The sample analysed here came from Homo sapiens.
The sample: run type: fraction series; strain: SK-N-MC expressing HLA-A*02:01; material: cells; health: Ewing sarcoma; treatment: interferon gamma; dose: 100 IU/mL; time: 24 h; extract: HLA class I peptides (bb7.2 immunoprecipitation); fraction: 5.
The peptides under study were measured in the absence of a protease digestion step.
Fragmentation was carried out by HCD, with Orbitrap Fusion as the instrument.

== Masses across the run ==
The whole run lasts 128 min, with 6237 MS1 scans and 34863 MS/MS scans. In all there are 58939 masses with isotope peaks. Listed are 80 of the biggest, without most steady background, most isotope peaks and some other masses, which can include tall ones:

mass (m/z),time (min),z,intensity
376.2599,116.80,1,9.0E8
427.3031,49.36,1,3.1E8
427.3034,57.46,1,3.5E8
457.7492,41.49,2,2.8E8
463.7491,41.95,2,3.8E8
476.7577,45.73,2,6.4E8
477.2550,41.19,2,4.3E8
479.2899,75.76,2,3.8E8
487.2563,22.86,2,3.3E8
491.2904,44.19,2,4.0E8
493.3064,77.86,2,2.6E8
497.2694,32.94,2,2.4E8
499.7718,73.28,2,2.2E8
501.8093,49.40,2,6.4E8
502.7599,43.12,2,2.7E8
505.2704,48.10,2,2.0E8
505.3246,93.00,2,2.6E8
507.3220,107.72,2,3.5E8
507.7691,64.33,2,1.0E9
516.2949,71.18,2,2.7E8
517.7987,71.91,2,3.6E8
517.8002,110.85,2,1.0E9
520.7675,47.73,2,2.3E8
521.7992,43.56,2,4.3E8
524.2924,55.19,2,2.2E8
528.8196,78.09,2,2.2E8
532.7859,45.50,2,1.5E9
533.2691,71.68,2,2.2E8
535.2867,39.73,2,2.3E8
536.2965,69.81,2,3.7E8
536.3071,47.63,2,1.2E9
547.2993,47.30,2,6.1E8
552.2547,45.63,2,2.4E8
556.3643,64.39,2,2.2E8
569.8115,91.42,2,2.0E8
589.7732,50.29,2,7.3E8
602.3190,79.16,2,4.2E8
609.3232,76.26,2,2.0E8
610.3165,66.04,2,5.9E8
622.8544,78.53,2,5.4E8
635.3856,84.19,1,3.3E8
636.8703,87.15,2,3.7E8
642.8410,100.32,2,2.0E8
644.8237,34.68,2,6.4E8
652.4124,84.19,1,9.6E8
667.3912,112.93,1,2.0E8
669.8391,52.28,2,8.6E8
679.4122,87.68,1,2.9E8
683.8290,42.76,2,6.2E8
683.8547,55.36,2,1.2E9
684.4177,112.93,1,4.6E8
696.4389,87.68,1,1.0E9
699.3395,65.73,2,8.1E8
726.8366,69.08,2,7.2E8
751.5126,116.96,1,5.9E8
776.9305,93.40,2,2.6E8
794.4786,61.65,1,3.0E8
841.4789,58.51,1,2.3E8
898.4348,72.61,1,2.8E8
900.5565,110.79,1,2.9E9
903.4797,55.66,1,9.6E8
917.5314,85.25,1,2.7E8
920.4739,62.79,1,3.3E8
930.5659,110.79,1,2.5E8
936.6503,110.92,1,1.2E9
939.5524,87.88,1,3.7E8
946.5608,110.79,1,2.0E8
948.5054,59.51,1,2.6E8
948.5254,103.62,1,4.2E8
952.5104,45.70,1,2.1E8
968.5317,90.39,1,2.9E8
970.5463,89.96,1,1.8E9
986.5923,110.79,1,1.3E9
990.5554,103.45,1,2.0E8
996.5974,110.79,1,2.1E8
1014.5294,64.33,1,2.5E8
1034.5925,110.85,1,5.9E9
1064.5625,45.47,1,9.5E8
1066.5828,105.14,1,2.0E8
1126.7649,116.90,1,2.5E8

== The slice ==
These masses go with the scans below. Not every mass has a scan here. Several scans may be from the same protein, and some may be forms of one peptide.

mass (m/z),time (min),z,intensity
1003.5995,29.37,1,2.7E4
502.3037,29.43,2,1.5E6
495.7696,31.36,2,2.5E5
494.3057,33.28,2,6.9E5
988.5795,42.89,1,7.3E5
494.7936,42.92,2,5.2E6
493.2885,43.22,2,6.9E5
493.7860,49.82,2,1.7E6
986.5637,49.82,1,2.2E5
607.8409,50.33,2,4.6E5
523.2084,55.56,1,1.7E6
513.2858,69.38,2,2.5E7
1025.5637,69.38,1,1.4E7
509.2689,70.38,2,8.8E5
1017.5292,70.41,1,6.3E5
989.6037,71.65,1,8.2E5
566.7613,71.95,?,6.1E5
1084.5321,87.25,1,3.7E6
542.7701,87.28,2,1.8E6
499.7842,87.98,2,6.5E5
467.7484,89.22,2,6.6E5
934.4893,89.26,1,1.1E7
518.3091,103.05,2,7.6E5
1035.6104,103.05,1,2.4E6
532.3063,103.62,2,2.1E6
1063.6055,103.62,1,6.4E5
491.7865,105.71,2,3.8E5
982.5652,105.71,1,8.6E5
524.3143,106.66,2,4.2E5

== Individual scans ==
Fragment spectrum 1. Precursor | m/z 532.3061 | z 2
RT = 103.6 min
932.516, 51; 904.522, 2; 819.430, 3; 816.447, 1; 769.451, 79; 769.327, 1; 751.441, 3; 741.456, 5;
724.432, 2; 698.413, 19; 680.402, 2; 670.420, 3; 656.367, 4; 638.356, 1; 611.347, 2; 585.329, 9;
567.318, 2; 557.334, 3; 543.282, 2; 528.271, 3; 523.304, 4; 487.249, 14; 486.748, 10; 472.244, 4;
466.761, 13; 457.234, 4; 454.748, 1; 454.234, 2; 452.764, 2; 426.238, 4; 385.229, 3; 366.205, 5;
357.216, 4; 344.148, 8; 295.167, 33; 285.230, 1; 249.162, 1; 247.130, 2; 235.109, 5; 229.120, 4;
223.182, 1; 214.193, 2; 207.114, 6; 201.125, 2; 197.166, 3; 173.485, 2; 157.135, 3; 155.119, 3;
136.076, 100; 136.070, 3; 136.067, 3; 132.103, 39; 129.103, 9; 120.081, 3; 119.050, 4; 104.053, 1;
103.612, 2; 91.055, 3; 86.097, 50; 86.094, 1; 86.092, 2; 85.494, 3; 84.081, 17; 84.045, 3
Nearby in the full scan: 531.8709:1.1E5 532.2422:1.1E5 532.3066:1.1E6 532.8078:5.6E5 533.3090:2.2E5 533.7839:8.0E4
Proposed peptides: {"KLDDLLAYL": "99%"}
Source protein: Conserved oligomeric Golgi complex subunit 1 (COG1, Q8WTW3)
Annotation:
m/z 84.081: immonium K-NH3
m/z 86.097: immonium L/I
m/z 132.103: y1
m/z 136.076: immonium Y
m/z 201.125: int LD-CO
m/z 207.114: int AY-CO
m/z 214.193: a2
m/z 229.120: int LD
m/z 235.109: int AY
m/z 295.167: y2
m/z 344.148: int LDD
m/z 357.216: b3
m/z 366.205: y3
m/z 385.229: b7^2
m/z 454.234: b4-H2O
m/z 457.234: int LDDL
m/z 466.761: b8^2
m/z 472.244: b4
m/z 523.304: prec-H2O^2
m/z 557.334: a5
m/z 567.318: b5-H2O
m/z 585.329: b5
m/z 670.420: a6
m/z 680.402: b6-H2O
m/z 698.413: b6
m/z 741.456: a7
m/z 751.441: b7-H2O
m/z 769.451: b7
m/z 904.522: a8
m/z 932.516: b8

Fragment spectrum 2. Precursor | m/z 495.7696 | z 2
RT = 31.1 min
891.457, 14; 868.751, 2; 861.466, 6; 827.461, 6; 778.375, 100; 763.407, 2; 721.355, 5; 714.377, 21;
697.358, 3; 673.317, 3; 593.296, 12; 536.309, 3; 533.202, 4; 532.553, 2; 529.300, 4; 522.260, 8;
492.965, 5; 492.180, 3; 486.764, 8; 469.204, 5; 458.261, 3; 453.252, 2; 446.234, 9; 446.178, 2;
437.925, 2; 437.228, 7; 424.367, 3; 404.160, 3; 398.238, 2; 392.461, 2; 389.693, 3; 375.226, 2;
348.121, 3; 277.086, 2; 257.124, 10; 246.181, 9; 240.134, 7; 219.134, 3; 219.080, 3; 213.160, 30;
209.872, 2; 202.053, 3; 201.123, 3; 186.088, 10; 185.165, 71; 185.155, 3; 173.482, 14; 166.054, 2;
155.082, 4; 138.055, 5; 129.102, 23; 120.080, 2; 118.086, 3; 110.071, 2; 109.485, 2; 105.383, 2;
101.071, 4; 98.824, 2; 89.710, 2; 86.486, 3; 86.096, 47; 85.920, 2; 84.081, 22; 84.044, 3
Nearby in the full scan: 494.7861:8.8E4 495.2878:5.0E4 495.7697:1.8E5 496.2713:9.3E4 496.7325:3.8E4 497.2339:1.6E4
Proposed peptides: {"VLGQAM[Oxidation]EKV": "99%"}
Source protein: Lanosterol 14-alpha demethylase (CYP51A1, Q16850)
Annotation:
m/z 84.044: immonium E-H2O
m/z 84.081: immonium K-NH3
m/z 86.096: immonium L/I
m/z 101.071: immonium Q
m/z 118.086: y1
m/z 185.165: a2
m/z 186.088: int GQ
m/z 213.160: b2
m/z 219.080: int AM[Oxidation]
m/z 246.181: y2
m/z 257.124: int GQA
m/z 277.086: int M[Oxidation]E
m/z 348.121: int AM[Oxidation]E
m/z 375.226: y3
m/z 389.693: y7^2
m/z 398.238: b4
m/z 404.160: int GQAM[Oxidation]
m/z 437.228: b8^2
m/z 446.234: y8^2
m/z 458.261: y4-CH4SO
m/z 486.764: prec-H2O^2
m/z 522.260: y4
m/z 529.300: y5-CH4SO
m/z 593.296: y5
m/z 714.377: y7-CH4SO
m/z 721.355: y6
m/z 778.375: y7
m/z 827.461: y8-CH4SO
m/z 891.457: y8

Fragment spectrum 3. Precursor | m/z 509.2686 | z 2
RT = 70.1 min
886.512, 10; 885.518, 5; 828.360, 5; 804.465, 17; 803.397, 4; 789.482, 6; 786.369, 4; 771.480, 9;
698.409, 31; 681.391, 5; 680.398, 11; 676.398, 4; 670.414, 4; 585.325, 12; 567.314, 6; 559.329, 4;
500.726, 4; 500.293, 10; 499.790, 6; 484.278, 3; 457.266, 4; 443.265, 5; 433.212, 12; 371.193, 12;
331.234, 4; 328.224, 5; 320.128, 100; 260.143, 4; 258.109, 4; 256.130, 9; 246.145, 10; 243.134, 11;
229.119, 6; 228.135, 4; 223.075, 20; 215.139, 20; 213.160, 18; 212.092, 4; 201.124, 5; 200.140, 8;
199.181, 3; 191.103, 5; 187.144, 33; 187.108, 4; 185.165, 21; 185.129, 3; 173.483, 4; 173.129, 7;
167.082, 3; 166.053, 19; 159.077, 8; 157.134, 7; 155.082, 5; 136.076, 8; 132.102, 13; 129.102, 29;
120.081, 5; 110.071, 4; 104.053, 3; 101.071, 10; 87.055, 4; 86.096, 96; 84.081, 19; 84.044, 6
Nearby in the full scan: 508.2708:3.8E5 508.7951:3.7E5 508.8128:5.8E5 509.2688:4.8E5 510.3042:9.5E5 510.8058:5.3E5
Proposed peptides: {"TILEQIPGM[Oxidation]": "99%"}
Source protein: Putative phospholipase B-like 2 (PLBD2, Q8NHP8)
Annotation:
m/z 84.044: immonium E-H2O
m/z 86.096: immonium L/I
m/z 101.071: immonium Q
m/z 104.053: immonium M
m/z 155.082: int PG
m/z 159.077: y2-CH4SO
m/z 166.053: y1
m/z 187.144: a2
m/z 215.139: b2
m/z 223.075: y2
m/z 243.134: int LE
m/z 256.130: y3-CH4SO
m/z 258.109: int EQ
m/z 320.128: y3
m/z 328.224: b3
m/z 371.193: int LEQ
m/z 433.212: y4
m/z 457.266: b4
m/z 484.278: int ILEQ
m/z 567.314: b5-H2O
m/z 585.325: b5
m/z 670.414: a6
m/z 680.398: b6-H2O
m/z 698.409: b6
m/z 786.369: y7-NH3
m/z 803.397: y7

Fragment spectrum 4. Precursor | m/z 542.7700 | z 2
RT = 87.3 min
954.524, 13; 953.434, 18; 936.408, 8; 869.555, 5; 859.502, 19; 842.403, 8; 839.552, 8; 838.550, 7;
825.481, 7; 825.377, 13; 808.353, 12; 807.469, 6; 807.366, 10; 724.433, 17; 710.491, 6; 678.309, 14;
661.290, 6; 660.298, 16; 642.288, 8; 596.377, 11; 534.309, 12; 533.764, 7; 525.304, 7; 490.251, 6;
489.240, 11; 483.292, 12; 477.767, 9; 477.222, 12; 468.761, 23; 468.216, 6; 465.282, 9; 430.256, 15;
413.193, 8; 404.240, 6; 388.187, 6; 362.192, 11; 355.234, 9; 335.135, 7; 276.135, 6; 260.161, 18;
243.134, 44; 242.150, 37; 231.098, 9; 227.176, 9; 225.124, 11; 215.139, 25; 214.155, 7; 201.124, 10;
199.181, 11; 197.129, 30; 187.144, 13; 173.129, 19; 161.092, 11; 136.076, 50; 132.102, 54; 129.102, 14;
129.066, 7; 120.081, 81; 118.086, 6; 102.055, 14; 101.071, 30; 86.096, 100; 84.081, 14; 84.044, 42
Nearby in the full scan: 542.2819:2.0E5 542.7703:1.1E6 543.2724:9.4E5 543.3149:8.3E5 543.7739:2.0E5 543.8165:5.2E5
Proposed peptides: {"ELYGNTFQL": "99%"}
Source protein: Pumilio homolog 3 (PUM3, Q15397)
Annotation:
m/z 84.044: immonium E-H2O
m/z 86.096: immonium L/I
m/z 101.071: immonium Q
m/z 102.055: a1
m/z 120.081: immonium F
m/z 132.102: y1
m/z 136.076: immonium Y
m/z 215.139: a2
m/z 225.124: b2-H2O
m/z 242.150: y2-H2O
m/z 243.134: b2
m/z 260.161: y2
m/z 276.135: int FQ
m/z 335.135: int YGN
m/z 388.187: b3-H2O
m/z 533.764: prec-H2O^2
m/z 660.298: b6-H2O
m/z 678.309: b6
m/z 807.366: b7-H2O
m/z 808.353: b7-NH3
m/z 825.377: b7
m/z 842.403: y7
m/z 936.408: b8-NH3
m/z 953.434: b8

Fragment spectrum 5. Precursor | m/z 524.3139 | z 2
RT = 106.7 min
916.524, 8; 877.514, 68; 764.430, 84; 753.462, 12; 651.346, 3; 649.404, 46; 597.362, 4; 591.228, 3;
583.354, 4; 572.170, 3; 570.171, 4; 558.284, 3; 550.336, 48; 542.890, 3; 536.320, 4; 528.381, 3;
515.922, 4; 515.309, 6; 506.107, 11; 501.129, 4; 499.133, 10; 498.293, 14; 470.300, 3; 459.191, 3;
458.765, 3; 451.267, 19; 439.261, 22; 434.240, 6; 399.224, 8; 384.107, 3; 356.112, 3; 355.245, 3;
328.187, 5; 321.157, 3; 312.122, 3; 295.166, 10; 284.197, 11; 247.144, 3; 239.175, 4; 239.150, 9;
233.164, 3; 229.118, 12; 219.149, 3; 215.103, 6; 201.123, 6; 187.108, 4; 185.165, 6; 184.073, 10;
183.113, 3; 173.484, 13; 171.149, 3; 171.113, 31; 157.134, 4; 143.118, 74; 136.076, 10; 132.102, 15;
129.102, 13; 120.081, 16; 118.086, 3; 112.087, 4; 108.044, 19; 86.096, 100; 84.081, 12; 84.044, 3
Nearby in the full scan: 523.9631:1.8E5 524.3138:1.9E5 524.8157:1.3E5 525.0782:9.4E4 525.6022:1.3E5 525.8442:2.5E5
Proposed peptides: {"GILDVVRYL": "99%"}
Source protein: Death-associated protein kinase 1 (DAPK1, P53355)
Annotation:
m/z 86.096: immonium L/I
m/z 112.087: immonium R-NH3
m/z 132.102: y1
m/z 136.076: immonium Y
m/z 143.118: a2
m/z 171.113: b2
m/z 187.108: int DV-CO
m/z 201.123: int LD-CO
m/z 215.103: int DV
m/z 229.118: int LD
m/z 284.197: b3
m/z 295.166: y2
m/z 328.187: int LDV
m/z 355.245: int VVR
m/z 399.224: b4
m/z 434.240: y3-NH3
m/z 439.261: y7^2
m/z 451.267: y3
m/z 458.765: b8^2
m/z 470.300: a5
m/z 498.293: b5
m/z 515.309: prec-H2O^2
m/z 550.336: y4
m/z 597.362: b6
m/z 649.404: y5
m/z 753.462: b7
m/z 764.430: y6
m/z 877.514: y7
m/z 916.524: b8

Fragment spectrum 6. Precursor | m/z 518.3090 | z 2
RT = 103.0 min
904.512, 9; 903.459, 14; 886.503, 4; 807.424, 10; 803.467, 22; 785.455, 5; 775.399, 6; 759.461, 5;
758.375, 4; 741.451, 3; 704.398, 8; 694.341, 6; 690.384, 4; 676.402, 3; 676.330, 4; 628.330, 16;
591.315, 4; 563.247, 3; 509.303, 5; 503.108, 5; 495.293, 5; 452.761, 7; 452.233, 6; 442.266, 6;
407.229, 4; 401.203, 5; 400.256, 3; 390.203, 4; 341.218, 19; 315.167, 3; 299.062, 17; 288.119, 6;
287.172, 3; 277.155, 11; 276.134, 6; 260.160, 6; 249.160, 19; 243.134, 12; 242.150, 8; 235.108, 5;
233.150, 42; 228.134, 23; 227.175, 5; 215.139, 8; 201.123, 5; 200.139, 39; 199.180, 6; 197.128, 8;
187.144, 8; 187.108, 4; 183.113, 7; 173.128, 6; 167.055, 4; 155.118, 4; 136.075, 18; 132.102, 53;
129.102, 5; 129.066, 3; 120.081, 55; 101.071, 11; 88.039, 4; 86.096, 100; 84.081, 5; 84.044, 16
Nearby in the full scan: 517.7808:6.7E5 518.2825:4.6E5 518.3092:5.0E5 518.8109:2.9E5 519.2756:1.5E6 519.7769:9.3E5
Proposed peptides: {"YILGSGLVTL": "90%"}
Source protein: Putative phospholipase B-like 2 (PLBD2, Q8NHP8)
Annotation:
m/z 86.096: immonium L/I
m/z 132.102: y1
m/z 136.075: immonium Y
m/z 173.128: int VT-CO
m/z 183.113: int VT-H2O
m/z 199.180: int IL-CO
m/z 201.123: int VT
m/z 215.139: y2-H2O
m/z 227.175: int IL
m/z 233.150: y2
m/z 249.160: a2
m/z 277.155: b2
m/z 315.167: int LGSG
m/z 509.303: prec-H2O^2
m/z 591.315: b6
m/z 676.402: a7
m/z 704.398: b7
m/z 741.451: y8-H2O
m/z 759.461: y8
m/z 785.455: b8-H2O
m/z 803.467: b8
m/z 886.503: b9-H2O
m/z 904.512: b9
Probable second peptide in the scan: NLLTADFQL, 2+, precursor 517.78. Ions: b2 228.134, y2 260.160, b3 341.218, y3 407.229, b4 442.266, b6 628.330, y6 694.341, b7 775.399, y7 807.424, b8 903.459

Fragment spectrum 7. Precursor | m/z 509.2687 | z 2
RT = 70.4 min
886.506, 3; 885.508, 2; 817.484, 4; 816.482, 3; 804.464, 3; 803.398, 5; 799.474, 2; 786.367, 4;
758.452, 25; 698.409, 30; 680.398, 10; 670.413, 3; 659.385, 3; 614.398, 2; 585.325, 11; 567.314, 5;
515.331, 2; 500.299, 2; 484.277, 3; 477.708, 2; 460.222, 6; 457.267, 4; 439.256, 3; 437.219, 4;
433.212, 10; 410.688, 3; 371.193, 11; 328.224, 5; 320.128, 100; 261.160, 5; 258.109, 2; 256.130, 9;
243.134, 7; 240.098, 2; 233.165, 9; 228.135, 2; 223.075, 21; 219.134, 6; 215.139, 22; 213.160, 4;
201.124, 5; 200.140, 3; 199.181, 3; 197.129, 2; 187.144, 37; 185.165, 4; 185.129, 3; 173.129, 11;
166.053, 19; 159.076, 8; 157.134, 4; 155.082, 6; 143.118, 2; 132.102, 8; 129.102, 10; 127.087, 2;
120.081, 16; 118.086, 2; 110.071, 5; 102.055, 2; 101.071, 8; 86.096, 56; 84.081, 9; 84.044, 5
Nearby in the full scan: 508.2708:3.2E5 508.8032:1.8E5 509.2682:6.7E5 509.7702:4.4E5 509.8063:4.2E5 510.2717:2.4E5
Same precursor as scan 3 and at about the same time. Recurring here: scan 3's b4, b5, b6, y1, y2, y3, y4 and y7.
Proposed peptides: {"TILEQIPGM[Oxidation]": "99%"}
Source protein: Putative phospholipase B-like 2 (PLBD2, Q8NHP8)
Annotation:
m/z 84.044: immonium E-H2O
m/z 86.096: immonium L/I
m/z 101.071: immonium Q
m/z 102.055: immonium E
m/z 127.087: int PG-CO
m/z 155.082: int PG
m/z 159.076: y2-CH4SO
m/z 166.053: y1
m/z 187.144: a2
m/z 197.129: b2-H2O
m/z 215.139: b2
m/z 223.075: y2
m/z 240.098: int EQ-H2O
m/z 243.134: int LE
m/z 256.130: y3-CH4SO
m/z 258.109: int EQ
m/z 320.128: y3
m/z 328.224: b3
m/z 371.193: int LEQ
m/z 433.212: y4
m/z 439.256: b4-H2O
m/z 457.267: b4
m/z 484.277: int ILEQ
m/z 567.314: b5-H2O
m/z 585.325: b5
m/z 670.413: a6
m/z 680.398: b6-H2O
m/z 698.409: b6
m/z 786.367: y7-NH3
m/z 803.398: y7

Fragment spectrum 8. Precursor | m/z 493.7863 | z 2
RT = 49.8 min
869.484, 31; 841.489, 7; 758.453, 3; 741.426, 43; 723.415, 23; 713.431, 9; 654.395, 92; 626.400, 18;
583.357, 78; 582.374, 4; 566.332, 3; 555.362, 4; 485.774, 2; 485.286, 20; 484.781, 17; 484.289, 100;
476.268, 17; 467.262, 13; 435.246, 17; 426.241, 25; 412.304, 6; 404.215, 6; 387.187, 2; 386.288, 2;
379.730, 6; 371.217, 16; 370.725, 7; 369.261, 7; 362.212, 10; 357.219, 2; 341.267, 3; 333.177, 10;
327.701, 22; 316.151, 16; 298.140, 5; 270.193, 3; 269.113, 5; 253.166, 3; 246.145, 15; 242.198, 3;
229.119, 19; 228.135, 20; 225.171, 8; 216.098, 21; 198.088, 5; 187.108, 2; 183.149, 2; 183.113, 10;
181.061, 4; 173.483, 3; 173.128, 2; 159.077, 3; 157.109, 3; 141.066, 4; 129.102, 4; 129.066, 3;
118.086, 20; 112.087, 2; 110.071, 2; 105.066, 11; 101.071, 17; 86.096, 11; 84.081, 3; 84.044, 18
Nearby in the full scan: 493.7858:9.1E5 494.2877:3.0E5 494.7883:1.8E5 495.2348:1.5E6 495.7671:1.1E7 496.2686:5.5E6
Proposed peptides: {"RIVDVASQV": "99%"}
Source protein: mRNA-decapping enzyme 1B (DCP1B, Q8IZD4)
Annotation:
m/z 84.044: immonium Q-NH3
m/z 86.096: immonium L/I
m/z 101.071: immonium Q
m/z 112.087: immonium R-NH3
m/z 118.086: y1
m/z 141.066: int AS-H2O
m/z 159.077: int AS
m/z 198.088: int SQ-H2O
m/z 216.098: int SQ
m/z 228.135: y2-H2O
m/z 229.119: y2-NH3
m/z 242.198: a2
m/z 246.145: y2
m/z 253.166: b2-NH3
m/z 270.193: b2
m/z 316.151: y3-NH3
m/z 327.701: b6^2
m/z 333.177: y3
m/z 341.267: a3
m/z 362.212: b7-H2O^2
m/z 369.261: b3
m/z 371.217: b7^2
m/z 387.187: y4-NH3
m/z 404.215: y4
m/z 426.241: b8-H2O^2
m/z 435.246: b8^2
m/z 467.262: b4-NH3
m/z 484.289: b4
m/z 484.781: prec-H2O^2
m/z 485.286: prec-H2O^2+i
m/z 555.362: a5
m/z 566.332: b5-NH3
m/z 583.357: b5
m/z 626.400: a6
m/z 654.395: b6
m/z 713.431: a7
m/z 723.415: b7-H2O
m/z 741.426: b7
m/z 841.489: a8
m/z 869.484: b8

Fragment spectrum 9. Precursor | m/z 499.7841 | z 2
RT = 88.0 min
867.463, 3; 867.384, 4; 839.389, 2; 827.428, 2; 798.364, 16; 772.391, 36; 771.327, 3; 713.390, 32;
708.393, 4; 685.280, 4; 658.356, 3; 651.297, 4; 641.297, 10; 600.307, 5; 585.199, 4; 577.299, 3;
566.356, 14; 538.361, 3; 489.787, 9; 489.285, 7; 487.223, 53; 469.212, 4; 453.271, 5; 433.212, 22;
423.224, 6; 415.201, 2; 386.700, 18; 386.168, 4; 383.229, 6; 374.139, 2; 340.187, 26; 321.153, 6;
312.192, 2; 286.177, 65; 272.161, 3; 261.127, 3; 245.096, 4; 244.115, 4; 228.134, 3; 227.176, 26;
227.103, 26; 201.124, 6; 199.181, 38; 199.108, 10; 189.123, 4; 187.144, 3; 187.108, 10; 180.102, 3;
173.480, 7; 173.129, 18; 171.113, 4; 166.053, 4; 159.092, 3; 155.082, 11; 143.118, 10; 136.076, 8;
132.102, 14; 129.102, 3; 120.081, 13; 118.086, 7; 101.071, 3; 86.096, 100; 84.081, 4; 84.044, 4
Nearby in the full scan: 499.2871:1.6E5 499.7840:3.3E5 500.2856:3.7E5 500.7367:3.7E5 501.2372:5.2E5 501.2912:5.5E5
Proposed peptides: {"LLPEIM[Oxidation]PGL": "99%"}
Source protein: CLIP-associating protein 2 (CLASP2, O75122)
Annotation:
m/z 84.044: immonium E-H2O
m/z 86.096: immonium L/I
m/z 132.102: y1
m/z 155.082: int PG
m/z 171.113: y2-H2O
m/z 189.123: y2
m/z 199.108: int PE-CO
m/z 199.181: a2
m/z 227.103: int PE
m/z 227.176: b2
m/z 245.096: int M[Oxidation]P
m/z 261.127: int IM[Oxidation]
m/z 286.177: y3
m/z 340.187: int LPE
m/z 415.201: y4-H2O
m/z 433.212: y4
m/z 453.271: b4
m/z 487.223: int PEIM[Oxidation]
m/z 538.361: a5
m/z 566.356: b5
m/z 641.297: int PEIM[Oxidation]PG
m/z 708.393: y7-CH4SO
m/z 713.390: b6
m/z 772.391: y7
m/z 867.463: b8

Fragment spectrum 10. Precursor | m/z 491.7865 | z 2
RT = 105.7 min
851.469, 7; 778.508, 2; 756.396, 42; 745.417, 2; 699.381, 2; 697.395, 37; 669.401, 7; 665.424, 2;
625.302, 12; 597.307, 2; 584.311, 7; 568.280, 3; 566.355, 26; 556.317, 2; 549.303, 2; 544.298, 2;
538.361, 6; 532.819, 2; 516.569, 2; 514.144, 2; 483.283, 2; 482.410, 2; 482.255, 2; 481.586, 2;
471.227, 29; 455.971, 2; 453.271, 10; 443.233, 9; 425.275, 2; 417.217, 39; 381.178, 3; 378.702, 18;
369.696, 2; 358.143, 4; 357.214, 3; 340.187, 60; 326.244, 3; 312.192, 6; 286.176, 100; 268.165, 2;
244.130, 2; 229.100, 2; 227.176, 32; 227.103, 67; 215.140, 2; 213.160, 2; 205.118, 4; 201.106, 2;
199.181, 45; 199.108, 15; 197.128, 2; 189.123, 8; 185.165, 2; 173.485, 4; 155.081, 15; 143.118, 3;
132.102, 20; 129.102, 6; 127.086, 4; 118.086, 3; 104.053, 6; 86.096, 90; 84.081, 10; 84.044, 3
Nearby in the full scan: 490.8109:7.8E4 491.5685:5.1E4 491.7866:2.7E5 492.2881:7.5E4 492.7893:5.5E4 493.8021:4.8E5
Relative to scan 9, this peptide measures about 16.00 Da lighter. The peaks in common include scan 9's b2, b4, b5, y1, y2 and y3. Moved by the same mass: that scan's b6 to 697.395, b8 to 851.469, y4 to 417.217, y7 to 756.396.
Proposed peptides: {"LLPEIMPGL": "99%"}
Source protein: CLIP-associating protein 2 (CLASP2, O75122)
Annotation:
m/z 84.044: immonium E-H2O
m/z 86.096: immonium L/I
m/z 104.053: immonium M
m/z 127.086: int PG-CO
m/z 132.102: y1
m/z 155.081: int PG
m/z 189.123: y2
m/z 199.108: int PE-CO
m/z 199.181: a2
m/z 201.106: int MP-CO
m/z 227.103: int PE
m/z 227.176: b2
m/z 229.100: int MP
m/z 268.165: y3-H2O
m/z 286.176: y3
m/z 340.187: int LPE
m/z 417.217: y4
m/z 425.275: a4
m/z 453.271: b4
m/z 471.227: int PEIM
m/z 538.361: a5
m/z 566.355: b5
m/z 568.280: int PEIMP
m/z 625.302: int PEIMPG
m/z 669.401: a6
m/z 697.395: b6
m/z 756.396: y7
m/z 851.469: b8

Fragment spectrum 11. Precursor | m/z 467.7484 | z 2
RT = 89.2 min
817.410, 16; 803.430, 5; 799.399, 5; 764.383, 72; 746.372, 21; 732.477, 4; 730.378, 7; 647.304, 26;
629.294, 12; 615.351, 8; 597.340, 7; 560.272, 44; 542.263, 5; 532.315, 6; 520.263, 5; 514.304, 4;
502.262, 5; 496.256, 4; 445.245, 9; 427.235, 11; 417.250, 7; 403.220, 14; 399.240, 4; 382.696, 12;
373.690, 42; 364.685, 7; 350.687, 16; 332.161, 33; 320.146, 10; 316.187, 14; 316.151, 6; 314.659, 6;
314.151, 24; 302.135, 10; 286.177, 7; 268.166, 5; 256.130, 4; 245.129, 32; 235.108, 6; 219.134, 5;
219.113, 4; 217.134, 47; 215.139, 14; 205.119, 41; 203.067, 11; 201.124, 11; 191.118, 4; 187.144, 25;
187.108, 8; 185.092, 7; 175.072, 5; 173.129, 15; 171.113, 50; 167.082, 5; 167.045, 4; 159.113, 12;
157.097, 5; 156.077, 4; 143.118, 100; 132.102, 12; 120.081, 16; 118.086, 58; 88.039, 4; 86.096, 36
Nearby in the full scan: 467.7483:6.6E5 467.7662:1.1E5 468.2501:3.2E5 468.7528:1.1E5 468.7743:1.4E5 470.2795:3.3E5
Proposed peptides: {"AVPFSLDSV": "99%"}
Source protein: Renin receptor (ATP6AP2, O75787)
Annotation:
m/z 86.096: immonium L/I
m/z 88.039: immonium D
m/z 118.086: y1
m/z 120.081: immonium F
m/z 143.118: a2
m/z 171.113: b2
m/z 173.129: int SL-CO
m/z 175.072: int DS-CO
m/z 187.108: y2-H2O
m/z 201.124: int SL
m/z 203.067: int DS
m/z 205.119: y2
m/z 217.134: int PF-CO
m/z 235.108: int FS
m/z 245.129: int PF
m/z 268.166: b3
m/z 302.135: y3-H2O
m/z 314.151: int PFS-H2O
m/z 316.151: int SLD
m/z 320.146: y3
m/z 332.161: int PFS
m/z 445.245: int PFSL
m/z 502.262: b5
m/z 520.263: y5
m/z 560.272: int PFSLD
m/z 597.340: b6-H2O
m/z 615.351: b6
m/z 647.304: int PFSLDS
m/z 730.378: b7
m/z 746.372: y7-H2O
m/z 764.383: y7
m/z 799.399: b8-H2O
m/z 817.410: b8
Probable second peptide in the scan: TLAFVSPSL, 2+, precursor 467.77. Ions: y1 132.102, b2 215.139, y2 219.134, b3 286.177, y3 316.187, y4 403.220, b5 532.315, b8 803.430

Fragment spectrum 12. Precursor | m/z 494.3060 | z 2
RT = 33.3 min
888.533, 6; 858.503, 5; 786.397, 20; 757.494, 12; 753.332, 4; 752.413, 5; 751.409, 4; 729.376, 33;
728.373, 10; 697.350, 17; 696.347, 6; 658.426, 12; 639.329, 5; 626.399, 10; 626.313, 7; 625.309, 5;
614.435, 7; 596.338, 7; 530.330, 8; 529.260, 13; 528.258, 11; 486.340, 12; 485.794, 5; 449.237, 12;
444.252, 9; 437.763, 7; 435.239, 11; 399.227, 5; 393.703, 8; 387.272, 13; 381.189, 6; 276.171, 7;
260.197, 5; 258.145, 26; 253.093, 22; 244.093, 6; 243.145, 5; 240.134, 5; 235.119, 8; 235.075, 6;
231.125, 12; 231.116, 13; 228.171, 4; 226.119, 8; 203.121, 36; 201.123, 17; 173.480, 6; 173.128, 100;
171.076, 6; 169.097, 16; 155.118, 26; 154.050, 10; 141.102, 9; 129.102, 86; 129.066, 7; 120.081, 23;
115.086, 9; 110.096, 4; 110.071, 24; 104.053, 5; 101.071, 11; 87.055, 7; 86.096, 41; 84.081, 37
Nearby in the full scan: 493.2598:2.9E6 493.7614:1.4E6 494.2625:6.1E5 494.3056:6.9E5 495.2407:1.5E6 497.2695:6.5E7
Proposed peptides: {"VMVKGVNKL": "99%"}
Source protein: Renin receptor (ATP6AP2, O75787)
Annotation:
m/z 84.081: immonium K-NH3
m/z 86.096: immonium L/I
m/z 87.055: immonium N
m/z 104.053: immonium M
m/z 203.121: a2
m/z 231.116: b2
m/z 260.197: y2
m/z 485.794: prec-NH3^2
m/z 530.330: y5
m/z 658.426: y6
m/z 757.494: y7
m/z 888.533: y8

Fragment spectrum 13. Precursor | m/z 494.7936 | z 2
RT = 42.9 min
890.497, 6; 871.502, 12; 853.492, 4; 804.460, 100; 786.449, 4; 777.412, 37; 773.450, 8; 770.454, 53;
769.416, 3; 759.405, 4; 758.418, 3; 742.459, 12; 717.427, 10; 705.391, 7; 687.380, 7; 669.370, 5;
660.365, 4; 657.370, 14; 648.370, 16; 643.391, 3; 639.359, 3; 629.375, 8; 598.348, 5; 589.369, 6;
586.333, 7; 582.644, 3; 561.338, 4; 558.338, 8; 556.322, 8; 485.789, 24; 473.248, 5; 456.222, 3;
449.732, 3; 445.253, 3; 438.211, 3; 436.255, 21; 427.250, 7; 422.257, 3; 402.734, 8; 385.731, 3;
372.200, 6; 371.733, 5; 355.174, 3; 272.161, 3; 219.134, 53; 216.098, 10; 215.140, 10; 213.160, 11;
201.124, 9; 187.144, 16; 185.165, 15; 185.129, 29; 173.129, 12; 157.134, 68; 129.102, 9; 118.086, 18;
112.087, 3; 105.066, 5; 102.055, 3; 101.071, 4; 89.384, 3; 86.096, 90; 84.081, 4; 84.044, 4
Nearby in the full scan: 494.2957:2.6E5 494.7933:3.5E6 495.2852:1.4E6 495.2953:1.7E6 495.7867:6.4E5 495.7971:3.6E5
Proposed peptides: {"ALSQRTITV": "99%"}
Source protein: Growth arrest and DNA damage-inducible protein GADD45 alpha (GADD45A, P24522)
Annotation:
m/z 84.044: immonium Q-NH3
m/z 86.096: immonium L/I
m/z 101.071: immonium Q
m/z 112.087: immonium R-NH3
m/z 118.086: y1
m/z 157.134: a2
m/z 185.129: b2
m/z 187.144: int TI-CO
m/z 201.124: y2-H2O
m/z 215.140: int TI
m/z 216.098: int SQ
m/z 219.134: y2
m/z 272.161: b3
m/z 372.200: int SQR
m/z 385.731: b7^2
m/z 402.734: y7^2
m/z 427.250: b8-H2O^2
m/z 436.255: b8^2
m/z 473.248: int SQRT
m/z 485.789: prec-H2O^2
m/z 556.322: b5
m/z 589.369: y5
m/z 629.375: a6
m/z 639.359: b6-H2O
m/z 657.370: b6
m/z 717.427: y6
m/z 742.459: a7
m/z 770.454: b7
m/z 786.449: y7-H2O
m/z 804.460: y7
m/z 853.492: b8-H2O
m/z 871.502: b8
Probable second peptide in the scan: VLESSIRSV, 2+, precursor 495.29. Ions: b2 213.160, y5 561.338, y6 648.370, y7 777.412, y8 890.497

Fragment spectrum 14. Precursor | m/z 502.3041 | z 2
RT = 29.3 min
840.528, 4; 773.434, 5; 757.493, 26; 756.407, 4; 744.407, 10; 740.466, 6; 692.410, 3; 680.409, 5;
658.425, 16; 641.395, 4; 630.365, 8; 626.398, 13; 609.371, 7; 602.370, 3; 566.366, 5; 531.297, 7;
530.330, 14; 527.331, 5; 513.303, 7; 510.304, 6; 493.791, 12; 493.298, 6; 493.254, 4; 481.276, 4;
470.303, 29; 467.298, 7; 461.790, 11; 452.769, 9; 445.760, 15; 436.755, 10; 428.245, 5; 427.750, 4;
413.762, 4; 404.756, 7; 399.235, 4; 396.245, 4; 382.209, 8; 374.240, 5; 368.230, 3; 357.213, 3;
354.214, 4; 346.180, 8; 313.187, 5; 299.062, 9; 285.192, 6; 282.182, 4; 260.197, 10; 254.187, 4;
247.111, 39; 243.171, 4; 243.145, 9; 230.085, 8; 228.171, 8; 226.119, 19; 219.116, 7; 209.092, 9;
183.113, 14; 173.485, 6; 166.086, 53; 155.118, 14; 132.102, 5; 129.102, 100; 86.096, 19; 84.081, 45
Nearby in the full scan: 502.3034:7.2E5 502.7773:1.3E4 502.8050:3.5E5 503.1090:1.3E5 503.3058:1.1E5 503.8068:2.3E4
Against scan 12, the neutral mass is about 16.00 Da heavier. Shared peaks include that scan's y2, y5, y6 and y7. Moved by the same mass: that scan's b2 to 247.111.
Proposed peptides: {"VM[Oxidation]VKGVNKL": "99%"}
Source protein: Renin receptor (ATP6AP2, O75787)
Annotation:
m/z 84.081: immonium K-NH3
m/z 86.096: immonium L/I
m/z 132.102: y1
m/z 183.113: b2-CH4SO
m/z 219.116: a2
m/z 243.171: y2-NH3
m/z 247.111: b2
m/z 260.197: y2
m/z 282.182: b3-CH4SO
m/z 285.192: int VKG
m/z 346.180: b3
m/z 357.213: y3-NH3
m/z 374.240: y3
m/z 399.235: int KGVN
m/z 427.750: b8-H2O^2
m/z 428.245: b8-NH3^2
m/z 436.755: b8^2
m/z 452.769: y8^2
m/z 467.298: b5-CH4SO
m/z 470.303: prec-CH4SO^2
m/z 493.298: prec-H2O^2
m/z 493.791: prec-NH3^2
m/z 513.303: y5-NH3
m/z 530.330: y5
m/z 531.297: b5
m/z 566.366: b6-CH4SO
m/z 602.370: a6
m/z 630.365: b6
m/z 641.395: y6-NH3
m/z 658.425: y6
m/z 680.409: b7-CH4SO
m/z 740.466: y7-NH3
m/z 744.407: b7
m/z 757.493: y7
m/z 840.528: y8-CH4SO

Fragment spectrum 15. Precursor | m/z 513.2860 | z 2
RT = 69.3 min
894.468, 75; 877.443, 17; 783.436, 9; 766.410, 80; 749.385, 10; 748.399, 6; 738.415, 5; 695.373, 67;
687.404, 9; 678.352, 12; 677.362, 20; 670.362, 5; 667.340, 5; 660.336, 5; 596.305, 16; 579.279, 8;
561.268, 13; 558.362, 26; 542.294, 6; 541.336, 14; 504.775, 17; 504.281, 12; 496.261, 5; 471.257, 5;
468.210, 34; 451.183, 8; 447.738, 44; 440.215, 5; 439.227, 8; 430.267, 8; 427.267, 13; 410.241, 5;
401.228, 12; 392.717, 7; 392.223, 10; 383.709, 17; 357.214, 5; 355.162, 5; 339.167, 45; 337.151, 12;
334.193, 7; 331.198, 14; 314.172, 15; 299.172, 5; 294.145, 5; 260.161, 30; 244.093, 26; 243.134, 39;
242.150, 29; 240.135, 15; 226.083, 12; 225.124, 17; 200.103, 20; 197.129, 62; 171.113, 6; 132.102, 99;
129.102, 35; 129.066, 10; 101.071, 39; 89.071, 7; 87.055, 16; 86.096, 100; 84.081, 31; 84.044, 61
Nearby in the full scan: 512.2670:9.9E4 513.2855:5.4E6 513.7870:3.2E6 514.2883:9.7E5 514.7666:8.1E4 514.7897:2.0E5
Proposed peptides: {"[Gln->pyro-Glu]-QLNEKVAQL": "99%"}
Source protein: Lanosterol 14-alpha demethylase (CYP51A1, Q16850)
Annotation:
m/z 84.044: a1
m/z 84.081: immonium K-NH3
m/z 86.096: immonium L/I
m/z 87.055: immonium N
m/z 101.071: immonium Q
m/z 132.102: y1
m/z 171.113: int VA
m/z 197.129: a2
m/z 200.103: int AQ
m/z 225.124: b2
m/z 226.083: int NE-H2O
m/z 242.150: y2-H2O
m/z 243.134: y2-NH3
m/z 244.093: int NE
m/z 260.161: y2
m/z 299.172: int VAQ
m/z 314.172: y3-NH3
m/z 331.198: y3
m/z 339.167: b3
m/z 357.214: int EKV
m/z 383.709: b7^2
m/z 392.223: y7-H2O^2
m/z 392.717: y7-NH3^2
m/z 401.228: y7^2
m/z 427.267: int KVAQ
m/z 430.267: y4
m/z 439.227: b8-NH3^2
m/z 440.215: a4
m/z 447.738: b8^2
m/z 451.183: b4-NH3
m/z 468.210: b4
m/z 471.257: int NEKV
m/z 504.281: prec-H2O^2
m/z 504.775: prec-NH3^2
m/z 541.336: y5-NH3
m/z 558.362: y5
m/z 579.279: b5-NH3
m/z 596.305: b5
m/z 677.362: b6-H2O
m/z 678.352: b6-NH3
m/z 687.404: y6
m/z 695.373: b6
m/z 738.415: a7
m/z 748.399: b7-H2O
m/z 749.385: b7-NH3
m/z 766.410: b7
m/z 783.436: y7-H2O
m/z 877.443: b8-NH3
m/z 894.468: b8

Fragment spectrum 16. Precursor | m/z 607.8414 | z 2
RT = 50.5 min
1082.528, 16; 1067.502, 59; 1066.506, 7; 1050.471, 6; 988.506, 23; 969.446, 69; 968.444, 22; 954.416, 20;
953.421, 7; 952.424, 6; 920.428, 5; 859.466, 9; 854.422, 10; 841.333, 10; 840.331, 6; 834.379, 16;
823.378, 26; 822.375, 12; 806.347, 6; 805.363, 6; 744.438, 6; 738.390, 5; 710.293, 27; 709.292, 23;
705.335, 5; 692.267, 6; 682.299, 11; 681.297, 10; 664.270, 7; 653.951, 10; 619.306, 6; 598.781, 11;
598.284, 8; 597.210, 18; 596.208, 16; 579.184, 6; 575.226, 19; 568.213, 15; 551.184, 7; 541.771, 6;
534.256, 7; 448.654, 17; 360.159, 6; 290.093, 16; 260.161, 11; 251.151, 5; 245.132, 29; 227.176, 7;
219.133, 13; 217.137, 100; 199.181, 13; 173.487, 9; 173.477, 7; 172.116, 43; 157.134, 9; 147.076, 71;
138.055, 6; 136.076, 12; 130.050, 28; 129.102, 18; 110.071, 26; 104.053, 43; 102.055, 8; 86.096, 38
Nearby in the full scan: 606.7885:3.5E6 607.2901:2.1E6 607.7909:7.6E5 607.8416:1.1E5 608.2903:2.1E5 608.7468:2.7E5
Proposed peptides: {"ILEDTQAVRAV": "90%"}
Source protein: WD repeat-containing protein 47 (WDR47, O94967)
Annotation:
m/z 86.096: immonium L/I
m/z 102.055: immonium E
m/z 199.181: a2
m/z 227.176: b2
m/z 744.438: y7
m/z 859.466: y8
m/z 988.506: y9
Probable second peptide in the scan: MLDDNNHLIQ, 2+, precursor 606.79. Ions: y1 147.076, b2 245.132, y2 260.161, b3 360.159, y6 738.390, b7 840.331, y8 968.444, b9 1066.506

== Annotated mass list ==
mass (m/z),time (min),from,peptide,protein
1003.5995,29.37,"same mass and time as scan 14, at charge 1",VM[Oxidation]VKGVNKL,ATP6AP2
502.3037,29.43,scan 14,VM[Oxidation]VKGVNKL,ATP6AP2
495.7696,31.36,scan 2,VLGQAM[Oxidation]EKV,CYP51A1
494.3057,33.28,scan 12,VMVKGVNKL,ATP6AP2
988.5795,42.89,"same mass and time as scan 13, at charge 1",ALSQRTITV,GADD45A
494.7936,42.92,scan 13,ALSQRTITV,GADD45A
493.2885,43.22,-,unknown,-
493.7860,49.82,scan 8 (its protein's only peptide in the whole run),RIVDVASQV,DCP1B (rests on one peptide)
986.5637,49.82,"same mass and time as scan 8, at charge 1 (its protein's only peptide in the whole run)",RIVDVASQV,DCP1B (rests on one peptide)
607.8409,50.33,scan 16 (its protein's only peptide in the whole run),ILEDTQAVRAV,WDR47 (rests on one peptide)
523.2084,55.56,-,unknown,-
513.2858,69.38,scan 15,[Gln->pyro-Glu]-QLNEKVAQL,CYP51A1
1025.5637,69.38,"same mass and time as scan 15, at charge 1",[Gln->pyro-Glu]-QLNEKVAQL,CYP51A1
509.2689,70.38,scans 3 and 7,TILEQIPGM[Oxidation],PLBD2
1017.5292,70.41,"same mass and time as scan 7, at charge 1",TILEQIPGM[Oxidation],PLBD2
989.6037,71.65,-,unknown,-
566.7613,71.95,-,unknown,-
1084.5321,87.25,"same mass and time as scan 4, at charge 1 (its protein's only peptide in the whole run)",ELYGNTFQL,PUM3 (rests on one peptide)
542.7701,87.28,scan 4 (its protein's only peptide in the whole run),ELYGNTFQL,PUM3 (rests on one peptide)
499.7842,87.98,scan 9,LLPEIM[Oxidation]PGL,CLASP2
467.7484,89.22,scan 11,AVPFSLDSV,ATP6AP2
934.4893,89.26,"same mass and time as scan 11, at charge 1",AVPFSLDSV,ATP6AP2
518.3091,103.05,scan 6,YILGSGLVTL,PLBD2
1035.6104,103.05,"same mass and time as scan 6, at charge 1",YILGSGLVTL,PLBD2
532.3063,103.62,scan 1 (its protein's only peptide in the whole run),KLDDLLAYL,COG1 (rests on one peptide)
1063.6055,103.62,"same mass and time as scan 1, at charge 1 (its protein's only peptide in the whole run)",KLDDLLAYL,COG1 (rests on one peptide)
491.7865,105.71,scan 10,LLPEIMPGL,CLASP2
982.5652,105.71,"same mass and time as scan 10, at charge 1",LLPEIMPGL,CLASP2
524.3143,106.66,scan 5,GILDVVRYL,DAPK1

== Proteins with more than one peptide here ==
- Scans 2 and 15: 2 peptides of Lanosterol 14-alpha demethylase (CYP51A1, Q16850). These scans cover residues 19-27 and 224-232 of its 509 residues.
- Scans 3, 6 and 7: 2 peptides of Putative phospholipase B-like 2 (PLBD2, Q8NHP8). These scans cover residues 313-322 and 399-407 of its 589 residues.
- Scans 11, 12 and 14: 2 peptides of Renin receptor (ATP6AP2, O75787). These scans cover residues 78-86 and 101-109 of its 350 residues.